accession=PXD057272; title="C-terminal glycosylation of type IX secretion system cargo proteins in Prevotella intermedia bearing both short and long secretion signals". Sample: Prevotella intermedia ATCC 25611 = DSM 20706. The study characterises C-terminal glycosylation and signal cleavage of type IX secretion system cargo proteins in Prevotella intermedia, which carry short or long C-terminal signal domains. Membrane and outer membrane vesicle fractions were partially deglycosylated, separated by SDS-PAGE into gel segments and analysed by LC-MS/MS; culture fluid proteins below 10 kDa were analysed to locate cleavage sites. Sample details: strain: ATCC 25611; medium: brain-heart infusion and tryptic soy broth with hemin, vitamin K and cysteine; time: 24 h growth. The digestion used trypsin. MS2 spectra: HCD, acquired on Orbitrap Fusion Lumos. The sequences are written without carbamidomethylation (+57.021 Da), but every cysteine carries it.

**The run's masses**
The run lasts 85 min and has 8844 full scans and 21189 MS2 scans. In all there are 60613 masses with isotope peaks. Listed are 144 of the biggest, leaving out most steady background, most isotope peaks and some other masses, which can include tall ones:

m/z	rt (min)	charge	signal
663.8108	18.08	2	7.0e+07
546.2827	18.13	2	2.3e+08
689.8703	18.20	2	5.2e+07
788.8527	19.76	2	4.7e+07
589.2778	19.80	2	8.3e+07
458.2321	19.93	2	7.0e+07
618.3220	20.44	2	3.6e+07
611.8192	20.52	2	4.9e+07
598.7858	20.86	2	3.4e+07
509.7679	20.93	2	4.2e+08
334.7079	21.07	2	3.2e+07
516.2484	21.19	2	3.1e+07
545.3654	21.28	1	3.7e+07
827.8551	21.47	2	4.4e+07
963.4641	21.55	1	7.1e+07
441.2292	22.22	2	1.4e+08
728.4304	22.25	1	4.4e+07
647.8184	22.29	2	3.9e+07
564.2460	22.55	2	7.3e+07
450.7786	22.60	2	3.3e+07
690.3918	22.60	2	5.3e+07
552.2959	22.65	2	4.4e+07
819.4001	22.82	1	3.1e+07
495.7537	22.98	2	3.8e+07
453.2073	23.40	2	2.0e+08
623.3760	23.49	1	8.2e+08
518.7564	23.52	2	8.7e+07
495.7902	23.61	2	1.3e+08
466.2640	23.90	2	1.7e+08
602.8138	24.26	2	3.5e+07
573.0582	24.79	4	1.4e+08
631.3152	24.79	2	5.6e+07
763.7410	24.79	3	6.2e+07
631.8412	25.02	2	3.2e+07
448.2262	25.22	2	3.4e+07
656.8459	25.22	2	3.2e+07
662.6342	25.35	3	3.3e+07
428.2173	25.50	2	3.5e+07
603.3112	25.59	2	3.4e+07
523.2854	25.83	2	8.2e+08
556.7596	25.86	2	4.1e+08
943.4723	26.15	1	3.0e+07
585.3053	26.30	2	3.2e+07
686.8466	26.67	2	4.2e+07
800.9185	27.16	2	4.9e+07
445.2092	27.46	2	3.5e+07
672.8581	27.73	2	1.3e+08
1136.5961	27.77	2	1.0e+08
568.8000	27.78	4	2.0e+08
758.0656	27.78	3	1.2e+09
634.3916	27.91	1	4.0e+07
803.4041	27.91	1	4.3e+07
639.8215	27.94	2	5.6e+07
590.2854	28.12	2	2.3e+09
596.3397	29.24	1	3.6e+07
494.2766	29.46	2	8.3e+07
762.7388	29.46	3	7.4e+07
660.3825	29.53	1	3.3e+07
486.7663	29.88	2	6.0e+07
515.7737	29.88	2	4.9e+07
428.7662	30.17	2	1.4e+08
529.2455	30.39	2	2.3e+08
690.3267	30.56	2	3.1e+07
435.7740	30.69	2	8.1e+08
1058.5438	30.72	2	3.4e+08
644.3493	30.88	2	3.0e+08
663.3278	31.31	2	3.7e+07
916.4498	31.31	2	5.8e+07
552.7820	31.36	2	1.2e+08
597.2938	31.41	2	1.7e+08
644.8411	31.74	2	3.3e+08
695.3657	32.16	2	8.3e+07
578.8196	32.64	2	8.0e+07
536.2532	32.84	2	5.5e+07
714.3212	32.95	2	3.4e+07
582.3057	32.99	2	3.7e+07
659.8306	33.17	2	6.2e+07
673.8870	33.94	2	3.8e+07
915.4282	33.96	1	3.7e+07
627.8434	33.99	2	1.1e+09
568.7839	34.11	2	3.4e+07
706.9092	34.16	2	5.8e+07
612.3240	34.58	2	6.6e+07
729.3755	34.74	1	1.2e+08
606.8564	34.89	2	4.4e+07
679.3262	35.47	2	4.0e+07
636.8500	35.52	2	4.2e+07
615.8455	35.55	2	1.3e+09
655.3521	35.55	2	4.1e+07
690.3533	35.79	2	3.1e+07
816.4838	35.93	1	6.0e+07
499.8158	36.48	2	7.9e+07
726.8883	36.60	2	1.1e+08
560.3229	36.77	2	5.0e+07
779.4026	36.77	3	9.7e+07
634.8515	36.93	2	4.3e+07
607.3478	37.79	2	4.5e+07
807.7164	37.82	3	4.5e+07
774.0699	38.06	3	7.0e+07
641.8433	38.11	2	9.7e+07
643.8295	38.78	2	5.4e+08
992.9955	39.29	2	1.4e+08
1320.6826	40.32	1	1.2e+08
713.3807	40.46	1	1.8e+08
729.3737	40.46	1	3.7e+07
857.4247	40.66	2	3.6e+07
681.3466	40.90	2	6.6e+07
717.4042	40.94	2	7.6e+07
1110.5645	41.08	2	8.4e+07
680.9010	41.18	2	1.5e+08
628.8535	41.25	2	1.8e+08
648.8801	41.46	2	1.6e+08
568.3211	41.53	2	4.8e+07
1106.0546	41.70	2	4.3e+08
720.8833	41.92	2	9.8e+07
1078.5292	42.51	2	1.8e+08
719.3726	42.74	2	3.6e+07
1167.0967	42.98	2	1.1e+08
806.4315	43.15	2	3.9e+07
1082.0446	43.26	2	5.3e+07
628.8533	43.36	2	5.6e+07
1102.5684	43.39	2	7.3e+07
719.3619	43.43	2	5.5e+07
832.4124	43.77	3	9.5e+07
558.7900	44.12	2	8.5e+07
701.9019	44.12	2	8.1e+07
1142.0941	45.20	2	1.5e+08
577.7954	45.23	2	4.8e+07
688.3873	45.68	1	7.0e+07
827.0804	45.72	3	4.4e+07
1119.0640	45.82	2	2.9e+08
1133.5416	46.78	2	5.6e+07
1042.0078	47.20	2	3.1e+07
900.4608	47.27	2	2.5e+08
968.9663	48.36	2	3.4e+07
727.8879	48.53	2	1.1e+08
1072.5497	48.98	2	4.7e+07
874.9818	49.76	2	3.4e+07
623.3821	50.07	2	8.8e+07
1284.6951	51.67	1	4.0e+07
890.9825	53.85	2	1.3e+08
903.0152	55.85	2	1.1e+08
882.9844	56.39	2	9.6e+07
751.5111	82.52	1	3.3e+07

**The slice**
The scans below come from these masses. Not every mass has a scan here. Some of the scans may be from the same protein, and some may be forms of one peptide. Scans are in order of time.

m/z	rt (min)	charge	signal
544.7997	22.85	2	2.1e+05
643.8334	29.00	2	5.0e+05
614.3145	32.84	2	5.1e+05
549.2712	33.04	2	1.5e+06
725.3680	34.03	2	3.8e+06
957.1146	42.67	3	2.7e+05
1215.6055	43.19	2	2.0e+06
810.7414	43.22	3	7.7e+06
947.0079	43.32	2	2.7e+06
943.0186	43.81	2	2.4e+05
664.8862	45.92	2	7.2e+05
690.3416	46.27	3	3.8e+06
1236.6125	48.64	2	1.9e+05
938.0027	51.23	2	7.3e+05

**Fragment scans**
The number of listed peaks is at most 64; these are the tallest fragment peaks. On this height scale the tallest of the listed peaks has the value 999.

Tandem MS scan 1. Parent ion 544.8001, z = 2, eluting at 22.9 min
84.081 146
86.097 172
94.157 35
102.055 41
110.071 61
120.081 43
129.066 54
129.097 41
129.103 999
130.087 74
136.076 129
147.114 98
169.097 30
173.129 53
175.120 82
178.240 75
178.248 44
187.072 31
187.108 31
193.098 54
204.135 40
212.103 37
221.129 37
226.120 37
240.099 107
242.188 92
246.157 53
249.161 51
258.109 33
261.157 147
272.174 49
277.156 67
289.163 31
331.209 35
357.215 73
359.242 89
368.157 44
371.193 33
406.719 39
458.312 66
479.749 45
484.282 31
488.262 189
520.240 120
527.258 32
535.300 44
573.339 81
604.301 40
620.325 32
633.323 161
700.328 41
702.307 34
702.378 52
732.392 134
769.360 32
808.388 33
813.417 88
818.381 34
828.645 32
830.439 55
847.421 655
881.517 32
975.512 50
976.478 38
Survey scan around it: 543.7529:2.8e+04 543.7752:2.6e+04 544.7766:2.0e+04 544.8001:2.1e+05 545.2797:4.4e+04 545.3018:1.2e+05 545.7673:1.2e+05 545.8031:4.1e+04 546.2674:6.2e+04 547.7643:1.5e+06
Peak assignments: y1 147.114, y2 261.157, y5 520.240, y6 633.323, y7 732.392, y8 847.421, y9 975.512, y9++ 488.262, b2 242.188, b3 357.215, y1-H2O 129.103, y1-NH3 130.087, y9-NH3++ 479.749, imm K-NH3 84.081, imm L/I 86.097
Top candidate: IKDVLGSDNK
Estimated probability: 99%
Other candidates: none close
From: Fructose-1,6-bisphosphate aldolase (fba, A0A0H5B5V1)

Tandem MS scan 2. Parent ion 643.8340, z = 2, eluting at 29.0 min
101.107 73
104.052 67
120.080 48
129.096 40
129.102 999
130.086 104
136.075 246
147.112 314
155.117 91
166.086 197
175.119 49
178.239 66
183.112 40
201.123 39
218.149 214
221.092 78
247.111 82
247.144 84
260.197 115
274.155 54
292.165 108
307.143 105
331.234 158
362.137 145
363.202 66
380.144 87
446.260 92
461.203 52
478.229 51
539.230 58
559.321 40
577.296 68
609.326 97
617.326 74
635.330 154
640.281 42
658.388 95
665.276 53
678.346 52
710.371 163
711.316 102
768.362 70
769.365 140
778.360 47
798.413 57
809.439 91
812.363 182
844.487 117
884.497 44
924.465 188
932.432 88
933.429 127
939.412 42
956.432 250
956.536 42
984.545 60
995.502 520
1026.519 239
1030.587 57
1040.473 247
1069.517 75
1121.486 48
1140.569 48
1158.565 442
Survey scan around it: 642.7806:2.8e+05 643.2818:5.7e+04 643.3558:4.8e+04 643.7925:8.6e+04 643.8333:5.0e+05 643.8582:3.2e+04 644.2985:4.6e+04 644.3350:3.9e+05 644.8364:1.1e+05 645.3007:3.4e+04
Peak assignments: y1 147.112, y2 218.149, y3 331.234, y4 446.260, y5 609.326, y6 710.371, y7 809.439, y8 924.465, y9 995.502, y10 1158.565, b2 292.165, b3 363.202, b4 478.229, b5 577.296, b6 678.346, b8 956.432, b9 1069.517, y1-H2O 129.102, y1-NH3 130.086, y2-NH3 201.123, b2-H2O 274.155, b4-NH3 461.203, b8-NH3 939.412, a1 101.107, internal TYD 380.144, imm Y 136.075
Top candidate: KYADVTYDIAK
Estimated probability: 99%
Other candidates: none close
From: Phosphoribosylformylglycinamidine synthase (purL, A0A2G8IAN7)
Another precursor seems to contribute: VM(+15.99)DLTATTMCK (2+, m/z 643.79): b2 247.111, y2 307.143, b3 362.137, y4 539.230, y5 640.281, y6 711.316, y7 812.363, y9 1040.473

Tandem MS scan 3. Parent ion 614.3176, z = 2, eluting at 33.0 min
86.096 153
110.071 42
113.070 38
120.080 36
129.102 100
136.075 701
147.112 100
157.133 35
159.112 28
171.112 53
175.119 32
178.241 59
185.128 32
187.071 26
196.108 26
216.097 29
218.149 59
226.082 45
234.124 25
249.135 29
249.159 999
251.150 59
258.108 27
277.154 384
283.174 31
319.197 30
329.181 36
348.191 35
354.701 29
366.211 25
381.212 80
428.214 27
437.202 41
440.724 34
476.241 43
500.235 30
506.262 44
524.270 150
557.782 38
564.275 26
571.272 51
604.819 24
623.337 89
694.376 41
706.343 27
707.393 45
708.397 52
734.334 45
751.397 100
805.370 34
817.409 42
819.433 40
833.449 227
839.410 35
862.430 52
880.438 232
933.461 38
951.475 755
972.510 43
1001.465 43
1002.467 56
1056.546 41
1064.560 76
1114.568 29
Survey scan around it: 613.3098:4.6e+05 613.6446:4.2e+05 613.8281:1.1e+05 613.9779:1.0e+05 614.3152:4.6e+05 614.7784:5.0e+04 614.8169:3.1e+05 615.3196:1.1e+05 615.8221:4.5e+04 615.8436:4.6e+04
Peak assignments: y1 147.112, y2 218.149, y3 381.212, y4 524.270, y5 623.337, y6 694.376, y7 751.397, y8 880.438, y8++ 440.724, y9 951.475, y9++ 476.241, y10 1064.560, b2 277.154, b3 348.191, y1-H2O 129.102, y4-H2O 506.262, y8-H2O 862.430, y9-H2O 933.461, a2 249.159, internal LA-CO 157.133, internal AV 171.112, internal LA 185.128, internal EG 187.071, internal AEG 258.108, imm L/I 86.096, imm Y 136.075
Top candidate: YLAEGAVE(+14.02)YAK
Estimated probability: 90%
Other candidates: none close
From: Fructose-1,6-bisphosphate aldolase (fba, A0A0H5B5V1)

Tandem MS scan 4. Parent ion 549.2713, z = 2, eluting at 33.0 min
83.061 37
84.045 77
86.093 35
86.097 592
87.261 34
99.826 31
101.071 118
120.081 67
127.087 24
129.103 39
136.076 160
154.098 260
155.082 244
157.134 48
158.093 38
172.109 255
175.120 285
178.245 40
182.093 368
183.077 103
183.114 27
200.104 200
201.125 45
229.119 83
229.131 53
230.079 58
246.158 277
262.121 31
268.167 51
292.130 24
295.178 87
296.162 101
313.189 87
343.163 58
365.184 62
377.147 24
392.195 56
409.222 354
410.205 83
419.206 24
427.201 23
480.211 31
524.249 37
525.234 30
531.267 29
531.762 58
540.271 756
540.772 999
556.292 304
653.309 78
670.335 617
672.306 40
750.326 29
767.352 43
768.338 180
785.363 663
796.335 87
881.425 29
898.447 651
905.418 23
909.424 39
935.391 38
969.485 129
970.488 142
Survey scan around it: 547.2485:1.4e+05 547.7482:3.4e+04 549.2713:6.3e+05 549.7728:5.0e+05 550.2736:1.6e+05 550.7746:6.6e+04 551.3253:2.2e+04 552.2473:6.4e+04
Peak assignments: y1 175.120, y2 246.158, y3 409.222, y4 556.292, y5 670.335, y6 785.363, y7 898.447, y8 969.485, b2 200.104, b3 313.189, y1-NH3 158.093, y2-NH3 229.131, y3-NH3 392.195, y5-NH3 653.309, y6-H2O 767.352, y6-NH3 768.338, y7-NH3 881.425, b2-H2O 182.093, b2-NH3 183.077, b3-H2O 295.178, b3-NH3 296.162, b4-H2O 410.205, b5-H2O 524.249, b5-NH3 525.234, b6-NH3 672.306, b8-H2O 905.418, a1 101.071, a2 172.109, p-H2O++ 540.271, internal LD-CO 201.125, internal LD 229.119, internal DN 230.079, internal NF 262.121, internal LDN 343.163, internal DNF 377.147, imm Q-NH3 84.045, imm L/I 86.097, imm F 120.081, imm Y 136.076, p-H2O++ isotope 540.772, y8 isotope 970.488
Top candidate: QALDNFYAR
Estimated probability: 99%
Other candidates: none close
From: Phosphoribosylformylglycinamidine synthase (purL, A0A2G8IAN7)

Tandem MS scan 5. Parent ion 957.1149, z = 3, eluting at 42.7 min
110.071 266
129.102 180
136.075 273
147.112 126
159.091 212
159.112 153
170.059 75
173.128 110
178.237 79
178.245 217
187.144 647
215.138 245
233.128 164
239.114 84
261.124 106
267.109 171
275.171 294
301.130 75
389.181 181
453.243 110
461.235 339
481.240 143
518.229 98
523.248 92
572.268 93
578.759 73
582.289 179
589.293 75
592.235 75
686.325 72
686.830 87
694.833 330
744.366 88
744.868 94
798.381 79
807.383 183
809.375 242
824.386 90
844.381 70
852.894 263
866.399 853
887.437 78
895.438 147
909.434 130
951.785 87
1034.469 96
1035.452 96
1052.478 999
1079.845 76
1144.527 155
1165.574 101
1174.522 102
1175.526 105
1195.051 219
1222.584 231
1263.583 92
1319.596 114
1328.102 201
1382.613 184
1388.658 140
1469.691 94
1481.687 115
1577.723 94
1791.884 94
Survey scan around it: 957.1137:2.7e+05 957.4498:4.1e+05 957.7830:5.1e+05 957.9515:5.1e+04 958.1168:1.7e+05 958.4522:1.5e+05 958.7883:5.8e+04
Peak assignments: y1 147.112, y3 275.171, y5 461.235, y6 589.293, y8 809.375, y9 866.399, y10 1052.478, y12 1222.584, y13 1382.613, y14 1481.687, y21++ 1144.527, y22++ 1195.051, y23++ 1263.583, y24++ 1328.102, b2 215.138, b4 481.240, b5 582.289, b12 1388.658, b12++ 694.833, b13++ 744.366, b14++ 824.386, b15++ 852.894, b16++ 909.434, y1-H2O 129.102, y6-NH3 572.268, y10-H2O 1034.469, y10-NH3 1035.452, y10-NH3++ 518.229, y24-NH3++ 1319.596, b12-NH3++ 686.325, b15-NH3++ 844.381, a2 187.144, a4 453.243, internal HT 239.114, internal EH 267.109, internal WGG 301.130, imm H 110.071, imm Y 136.075, imm W 159.091, b12-NH3++ isotope 686.830, b13++ isotope 744.868
Top candidate: TIEHTGFRPSFDVCGIWGGYQGEGAK
Estimated probability: 99%
Other candidates: none close
From: Peptidase M20 (CTI16_11100, A0A0T7APY7)

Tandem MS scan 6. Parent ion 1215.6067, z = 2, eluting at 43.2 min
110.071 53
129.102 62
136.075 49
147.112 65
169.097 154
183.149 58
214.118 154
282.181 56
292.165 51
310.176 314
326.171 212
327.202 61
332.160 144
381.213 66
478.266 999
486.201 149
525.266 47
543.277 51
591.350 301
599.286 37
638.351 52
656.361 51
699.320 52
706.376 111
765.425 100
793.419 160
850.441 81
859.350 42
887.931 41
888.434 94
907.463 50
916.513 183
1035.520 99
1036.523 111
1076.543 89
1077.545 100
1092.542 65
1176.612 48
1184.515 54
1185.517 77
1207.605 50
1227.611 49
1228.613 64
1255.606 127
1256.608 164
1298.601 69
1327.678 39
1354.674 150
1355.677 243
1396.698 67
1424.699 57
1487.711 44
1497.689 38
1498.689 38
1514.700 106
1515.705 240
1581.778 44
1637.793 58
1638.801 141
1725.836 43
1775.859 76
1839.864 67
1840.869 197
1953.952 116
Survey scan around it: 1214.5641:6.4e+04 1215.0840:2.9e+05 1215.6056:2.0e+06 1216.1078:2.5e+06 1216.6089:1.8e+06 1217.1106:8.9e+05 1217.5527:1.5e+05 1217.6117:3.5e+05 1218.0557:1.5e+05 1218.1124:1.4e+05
Peak assignments: y1 147.112, y2 310.176, y3 381.213, y4 478.266, y5 591.350, y6 706.376, y8 916.513, y9 1076.543, y15 1637.793, y16++ 887.931, b2 214.118, b3 327.202, b5 543.277, b6 656.361, b7 793.419, b8 850.441, b9 907.463, b10 1035.520, b11 1092.542, b12 1255.606, b13 1354.674, b14 1514.700, b17 1839.864, y1-H2O 129.102, y2-H2O 292.165, b5-H2O 525.266, b6-H2O 638.351, b14-NH3 1497.689, a7 765.425, a12 1227.611, internal PA 169.097, internal LPA 282.181, internal PID 326.171, internal PAY 332.160, internal CPID 486.201, imm H 110.071, imm Y 136.075, b10 isotope 1036.523, y9 isotope 1077.545, a12 isotope 1228.613, b12 isotope 1256.608, b13 isotope 1355.677, b14-NH3 isotope 1498.689
Top candidate: VNIESLHGGQGYVCPIDLPAYK
Estimated probability: 99%
Other candidates: none close
From: Peptidase M20 (CTI16_11100, A0A0T7APY7)

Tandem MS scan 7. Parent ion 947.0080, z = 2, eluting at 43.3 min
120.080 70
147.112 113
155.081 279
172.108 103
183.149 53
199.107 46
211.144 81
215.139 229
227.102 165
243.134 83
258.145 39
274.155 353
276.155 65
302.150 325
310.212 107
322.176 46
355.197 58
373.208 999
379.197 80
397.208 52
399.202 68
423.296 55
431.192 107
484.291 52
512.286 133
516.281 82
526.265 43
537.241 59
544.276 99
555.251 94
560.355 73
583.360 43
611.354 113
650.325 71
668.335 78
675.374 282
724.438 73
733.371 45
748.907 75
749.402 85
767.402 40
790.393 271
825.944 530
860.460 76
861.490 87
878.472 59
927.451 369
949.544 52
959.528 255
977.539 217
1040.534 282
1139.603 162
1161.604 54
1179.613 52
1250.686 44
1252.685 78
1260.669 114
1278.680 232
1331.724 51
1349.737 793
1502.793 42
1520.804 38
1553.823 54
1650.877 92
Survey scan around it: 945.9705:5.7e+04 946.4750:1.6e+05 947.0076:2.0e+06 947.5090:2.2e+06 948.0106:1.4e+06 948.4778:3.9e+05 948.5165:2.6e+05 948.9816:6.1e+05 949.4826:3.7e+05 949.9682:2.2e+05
Peak assignments: y1 147.112, y2 276.155, y3 373.208, y7 733.371, y8 790.393, y9 927.451, y10 1040.534, y11 1139.603, y12 1252.685, y13 1349.737, y13++ 675.374, y14++ 748.907, y15 1553.823, y16 1650.877, y16++ 825.944, b2 243.134, b4 397.208, b5 544.276, b15 1520.804, y2-H2O 258.145, y3-H2O 355.197, y13-H2O 1331.724, b3-H2O 322.176, b4-H2O 379.197, b5-H2O 526.265, b15-H2O 1502.793, a2 215.139, a5 516.281, internal PG 155.081, internal LP-CO 183.149, internal PE-CO 199.107, internal LP 211.144, internal PE 227.102, internal PGF 302.150, internal PIV 310.212, internal PGFP 399.202, internal PIVL 423.296, internal PGFPI 512.286, internal PIVLH 560.355, internal PGFPIV 611.354, imm F 120.080, y14++ isotope 749.402
Top candidate: ELPGFPIVLHGSSSVPEK
Estimated probability: 99%
Other candidates: none close
From: Fructose-1,6-bisphosphate aldolase (fba, A0A0H5B5V1)

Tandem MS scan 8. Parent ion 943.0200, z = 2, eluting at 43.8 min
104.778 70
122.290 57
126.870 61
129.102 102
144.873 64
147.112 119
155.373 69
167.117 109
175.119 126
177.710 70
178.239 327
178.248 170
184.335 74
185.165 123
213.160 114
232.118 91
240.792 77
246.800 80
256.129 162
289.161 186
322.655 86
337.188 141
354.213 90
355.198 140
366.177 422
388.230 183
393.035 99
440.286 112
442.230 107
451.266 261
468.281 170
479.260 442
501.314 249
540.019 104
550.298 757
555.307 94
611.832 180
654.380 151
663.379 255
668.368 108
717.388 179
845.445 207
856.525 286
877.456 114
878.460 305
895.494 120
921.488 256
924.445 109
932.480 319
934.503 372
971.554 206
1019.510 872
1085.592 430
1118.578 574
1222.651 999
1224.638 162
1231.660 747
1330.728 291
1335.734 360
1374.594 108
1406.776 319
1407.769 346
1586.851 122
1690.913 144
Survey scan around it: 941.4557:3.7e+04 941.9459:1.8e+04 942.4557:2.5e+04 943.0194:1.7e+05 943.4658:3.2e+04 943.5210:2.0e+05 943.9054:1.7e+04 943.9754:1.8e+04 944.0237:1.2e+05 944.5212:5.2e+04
Peak assignments: y1 175.119, y3 388.230, y6 717.388, y8 845.445, y9 932.480, y10 1019.510, y11 1118.578, y12 1231.660, y13 1330.728, b2 213.160, b6 555.307, b7 654.380, a2 185.165, p-NH3++ 934.503, internal PGT 256.129, internal PGTV 355.198, internal PGTVI 468.281
Top candidate: IVSPGTVIVSSGAE(+14.02)VSNVR
Estimated probability: 85%
Other candidates: none close
From: Phosphoribosylformylglycinamidine synthase (purL, A0A2G8IAN7)

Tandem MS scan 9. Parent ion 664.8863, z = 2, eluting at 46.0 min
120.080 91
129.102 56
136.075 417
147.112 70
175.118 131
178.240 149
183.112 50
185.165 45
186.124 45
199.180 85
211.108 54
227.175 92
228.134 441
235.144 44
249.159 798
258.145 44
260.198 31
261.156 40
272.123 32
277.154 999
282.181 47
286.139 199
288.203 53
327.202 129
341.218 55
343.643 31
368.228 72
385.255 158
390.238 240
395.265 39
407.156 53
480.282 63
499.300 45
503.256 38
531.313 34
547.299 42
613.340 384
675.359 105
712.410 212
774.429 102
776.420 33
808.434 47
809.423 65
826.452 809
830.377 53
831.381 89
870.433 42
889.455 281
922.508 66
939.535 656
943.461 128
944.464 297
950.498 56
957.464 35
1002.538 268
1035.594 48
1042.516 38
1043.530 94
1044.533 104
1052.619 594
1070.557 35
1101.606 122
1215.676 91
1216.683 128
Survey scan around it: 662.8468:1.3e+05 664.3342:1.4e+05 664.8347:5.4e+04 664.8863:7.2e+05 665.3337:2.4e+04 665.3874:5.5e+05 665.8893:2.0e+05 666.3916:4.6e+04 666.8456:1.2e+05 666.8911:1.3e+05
Peak assignments: y1 175.118, y2 288.203, y3 385.255, y4 499.300, y5 613.340, y6 712.410, y7 826.452, y8 939.535, y9 1052.619, y10 1215.676, b2 277.154, b3 390.238, y3-NH3 368.228, y7-NH3 809.423, y8-NH3 922.508, y9-NH3 1035.594, a2 249.159, internal LL-CO 199.180, internal LL 227.175, internal LN 228.134, internal LNV 327.202, internal LLN 341.218, imm Y 136.075, y10 isotope 1216.683
Top candidate: IYLLNVNNPLR
Estimated probability: 99%
Other candidates: none close
From: Uncharacterized protein (CTI18_10960, A0A2G8I8P5)

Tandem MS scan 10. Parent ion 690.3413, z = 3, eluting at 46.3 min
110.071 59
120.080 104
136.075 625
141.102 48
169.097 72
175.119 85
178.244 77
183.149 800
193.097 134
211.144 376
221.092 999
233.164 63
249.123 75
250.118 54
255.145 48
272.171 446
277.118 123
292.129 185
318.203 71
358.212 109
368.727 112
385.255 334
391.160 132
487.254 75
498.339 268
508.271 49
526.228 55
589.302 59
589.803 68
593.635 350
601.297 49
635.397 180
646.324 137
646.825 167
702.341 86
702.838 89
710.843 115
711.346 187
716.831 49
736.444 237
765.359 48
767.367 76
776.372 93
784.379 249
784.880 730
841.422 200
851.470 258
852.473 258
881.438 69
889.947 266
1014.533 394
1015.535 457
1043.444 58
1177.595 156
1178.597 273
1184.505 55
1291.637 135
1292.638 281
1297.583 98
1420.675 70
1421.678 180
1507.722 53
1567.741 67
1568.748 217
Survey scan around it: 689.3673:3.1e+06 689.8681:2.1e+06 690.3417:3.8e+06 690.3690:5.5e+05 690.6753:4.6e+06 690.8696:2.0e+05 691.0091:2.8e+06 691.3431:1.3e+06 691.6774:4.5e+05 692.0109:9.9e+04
Peak assignments: y1 175.119, y2 272.171, y3 385.255, y4 498.339, y5 635.397, y5++ 318.203, y6 736.444, y6++ 368.727, y7 851.470, y8 1014.533, y9 1177.595, y9++ 589.302, y10 1291.637, y10++ 646.324, y11 1420.675, y11++ 710.843, y12 1567.741, y12++ 784.379, b2 221.092, b3 292.129, y2-NH3 255.145, a2 193.097, internal AP-CO 141.102, internal AP 169.097, internal PI-CO 183.149, internal PI 211.144, internal FE-CO 249.123, internal FE 277.118, internal PIF 358.212, internal FEN 391.160, internal PIFE 487.254, internal PIFEN 601.297, imm H 110.071, imm F 120.080, imm Y 136.075, y9++ isotope 589.803, y10++ isotope 646.825, y11++ isotope 711.346, y7 isotope 852.473, y8 isotope 1015.535
Top candidate: YGAPIFENYYDTHLLPR
Estimated probability: 99%
Other candidates: none close
From: Uncharacterized protein (CTI18_10960, A0A2G8I8P5)

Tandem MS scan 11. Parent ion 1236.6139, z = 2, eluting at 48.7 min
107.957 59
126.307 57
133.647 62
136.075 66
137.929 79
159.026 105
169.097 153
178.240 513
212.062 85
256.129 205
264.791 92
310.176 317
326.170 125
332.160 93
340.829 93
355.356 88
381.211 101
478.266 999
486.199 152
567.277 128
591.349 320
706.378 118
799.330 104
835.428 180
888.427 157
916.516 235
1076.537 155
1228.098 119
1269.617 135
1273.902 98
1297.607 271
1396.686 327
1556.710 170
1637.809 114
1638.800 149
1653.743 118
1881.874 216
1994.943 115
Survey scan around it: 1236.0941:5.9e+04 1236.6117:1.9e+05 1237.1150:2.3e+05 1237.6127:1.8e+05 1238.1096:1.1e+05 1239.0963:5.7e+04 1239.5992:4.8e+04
Relative to scan 6, this peptide measures about 42.01 Da heavier. Recurring here: that scan's y2, y3, y4, y5, y6, y8, y9 and y15. Shifted by that mass: scan 6's b2 to 256.129, b7 to 835.428, b12 to 1297.607, b13 to 1396.686, b14 to 1556.710.
Peak assignments: y2 310.176, y3 381.211, y4 478.266, y5 591.349, y6 706.378, y8 916.516, y9 1076.537, y15 1637.809, b2 256.129, b7 835.428, b12 1297.607, b13 1396.686, b14 1556.710, b15 1653.743, b17 1881.874, b18 1994.943, b5-H2O 567.277, a12 1269.617, p-NH3++ 1228.098, internal PA 169.097, internal PID 326.170, internal PAY 332.160, internal CPID 486.199, imm Y 136.075, y15 isotope 1638.800
Top candidate: (+42.01)-VNIESLHGGQGYVCPIDLPAYK
Estimated probability: 65%
Other candidates: none close
From: Peptidase M20 (CTI16_11100, A0A0T7APY7), if the peptide is right

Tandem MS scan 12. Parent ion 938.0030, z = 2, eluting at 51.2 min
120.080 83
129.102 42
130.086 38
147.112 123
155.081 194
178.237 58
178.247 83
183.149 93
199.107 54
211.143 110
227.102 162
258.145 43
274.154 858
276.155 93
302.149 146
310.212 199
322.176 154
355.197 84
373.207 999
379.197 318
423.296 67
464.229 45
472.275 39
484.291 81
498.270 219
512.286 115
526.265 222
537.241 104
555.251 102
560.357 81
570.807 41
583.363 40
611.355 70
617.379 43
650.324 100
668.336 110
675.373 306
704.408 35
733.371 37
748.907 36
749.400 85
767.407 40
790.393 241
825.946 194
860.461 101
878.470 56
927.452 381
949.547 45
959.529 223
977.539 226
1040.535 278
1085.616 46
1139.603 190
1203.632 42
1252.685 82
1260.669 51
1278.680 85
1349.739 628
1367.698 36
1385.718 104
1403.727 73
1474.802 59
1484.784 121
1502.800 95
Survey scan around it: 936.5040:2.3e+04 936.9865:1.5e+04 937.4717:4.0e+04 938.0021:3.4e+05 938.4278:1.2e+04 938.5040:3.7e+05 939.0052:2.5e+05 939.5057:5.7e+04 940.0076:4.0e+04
Relative to scan 7, this peptide measures about 18.01 Da lighter. Recurring here: that scan's y9, y10, y11, y12, y13, y13++, y14++ and y16++. Shifted by that mass: that scan's b4 to 379.197, b5 to 526.265, b15 to 1502.800.
Peak assignments: y1 147.112, y2 276.155, y3 373.207, y4 472.275, y7 733.371, y8 790.393, y9 927.452, y9++ 464.229, y10 1040.535, y11 1139.603, y12 1252.685, y13 1349.739, y13++ 675.373, y14++ 748.907, y16++ 825.946, b3 322.176, b4 379.197, b5 526.265, b10 1085.616, b14 1403.727, b15 1502.800, y1-H2O 129.102, y1-NH3 130.086, y2-H2O 258.145, y3-H2O 355.197, b14-H2O 1385.718, b15-H2O 1484.784, a5 498.270, a15 1474.802, internal PG 155.081, internal LP-CO 183.149, internal PE-CO 199.107, internal LP 211.143, internal PE 227.102, internal PGF 302.149, internal PIV 310.212, internal PIVL 423.296, internal PGFPI 512.286, internal PIVLH 560.357, internal PGFPIV 611.355, internal PIVLHG 617.379, imm F 120.080
Top candidate: (-18.01)-ELPGFPIVLHGSSSVPEK
Estimated probability: 75%
Other candidates: none close
From: Fructose-1,6-bisphosphate aldolase (fba, A0A0H5B5V1), if the peptide is right

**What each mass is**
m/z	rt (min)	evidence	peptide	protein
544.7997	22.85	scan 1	IKDVLGSDNK	fba
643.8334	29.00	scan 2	KYADVTYDIAK	purL
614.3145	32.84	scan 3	YLAEGAVE(+14.02)YAK	fba
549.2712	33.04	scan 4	QALDNFYAR	purL
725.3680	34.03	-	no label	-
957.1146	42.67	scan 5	TIEHTGFRPSFDVCGIWGGYQGEGAK	Peptidase M20 (A0A0T7APY7)
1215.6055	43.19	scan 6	VNIESLHGGQGYVCPIDLPAYK	Peptidase M20 (A0A0T7APY7)
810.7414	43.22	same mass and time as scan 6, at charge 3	VNIESLHGGQGYVCPIDLPAYK	Peptidase M20 (A0A0T7APY7)
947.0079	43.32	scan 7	ELPGFPIVLHGSSSVPEK	fba
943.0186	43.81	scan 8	IVSPGTVIVSSGAE(+14.02)VSNVR	purL
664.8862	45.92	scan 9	IYLLNVNNPLR	Uncharacterized protein (A0A2G8I8P5)
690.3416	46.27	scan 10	YGAPIFENYYDTHLLPR	Uncharacterized protein (A0A2G8I8P5)
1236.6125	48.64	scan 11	(+42.01)-VNIESLHGGQGYVCPIDLPAYK (uncertain)	Peptidase M20 (A0A0T7APY7), if the peptide is right
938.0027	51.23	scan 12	(-18.01)-ELPGFPIVLHGSSSVPEK (uncertain)	fba, if the peptide is right

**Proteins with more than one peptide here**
- Scans 1, 3 and 7: 3 peptides of Fructose-1,6-bisphosphate aldolase (fba, A0A0H5B5V1). These scans cover residues 71-81, 226-243 and 323-332 of its 337 residues. Scan 12 may belong here too.
- Scans 2, 4 and 8: 3 peptides of Phosphoribosylformylglycinamidine synthase (purL, A0A2G8IAN7). These scans cover residues 574-584, 744-762 and 1079-1087 of its 1250 residues.
- Scans 5 and 6: 2 peptides of Peptidase M20 (CTI16_11100, A0A0T7APY7). These scans cover residues 287-312 and 354-375 of its 453 residues. Scan 11 may belong here too.
- Scans 9 and 10: 2 peptides of Uncharacterized protein (CTI18_10960, A0A2G8I8P5). These scans cover residues 100-110 and 123-139 of its 199 residues.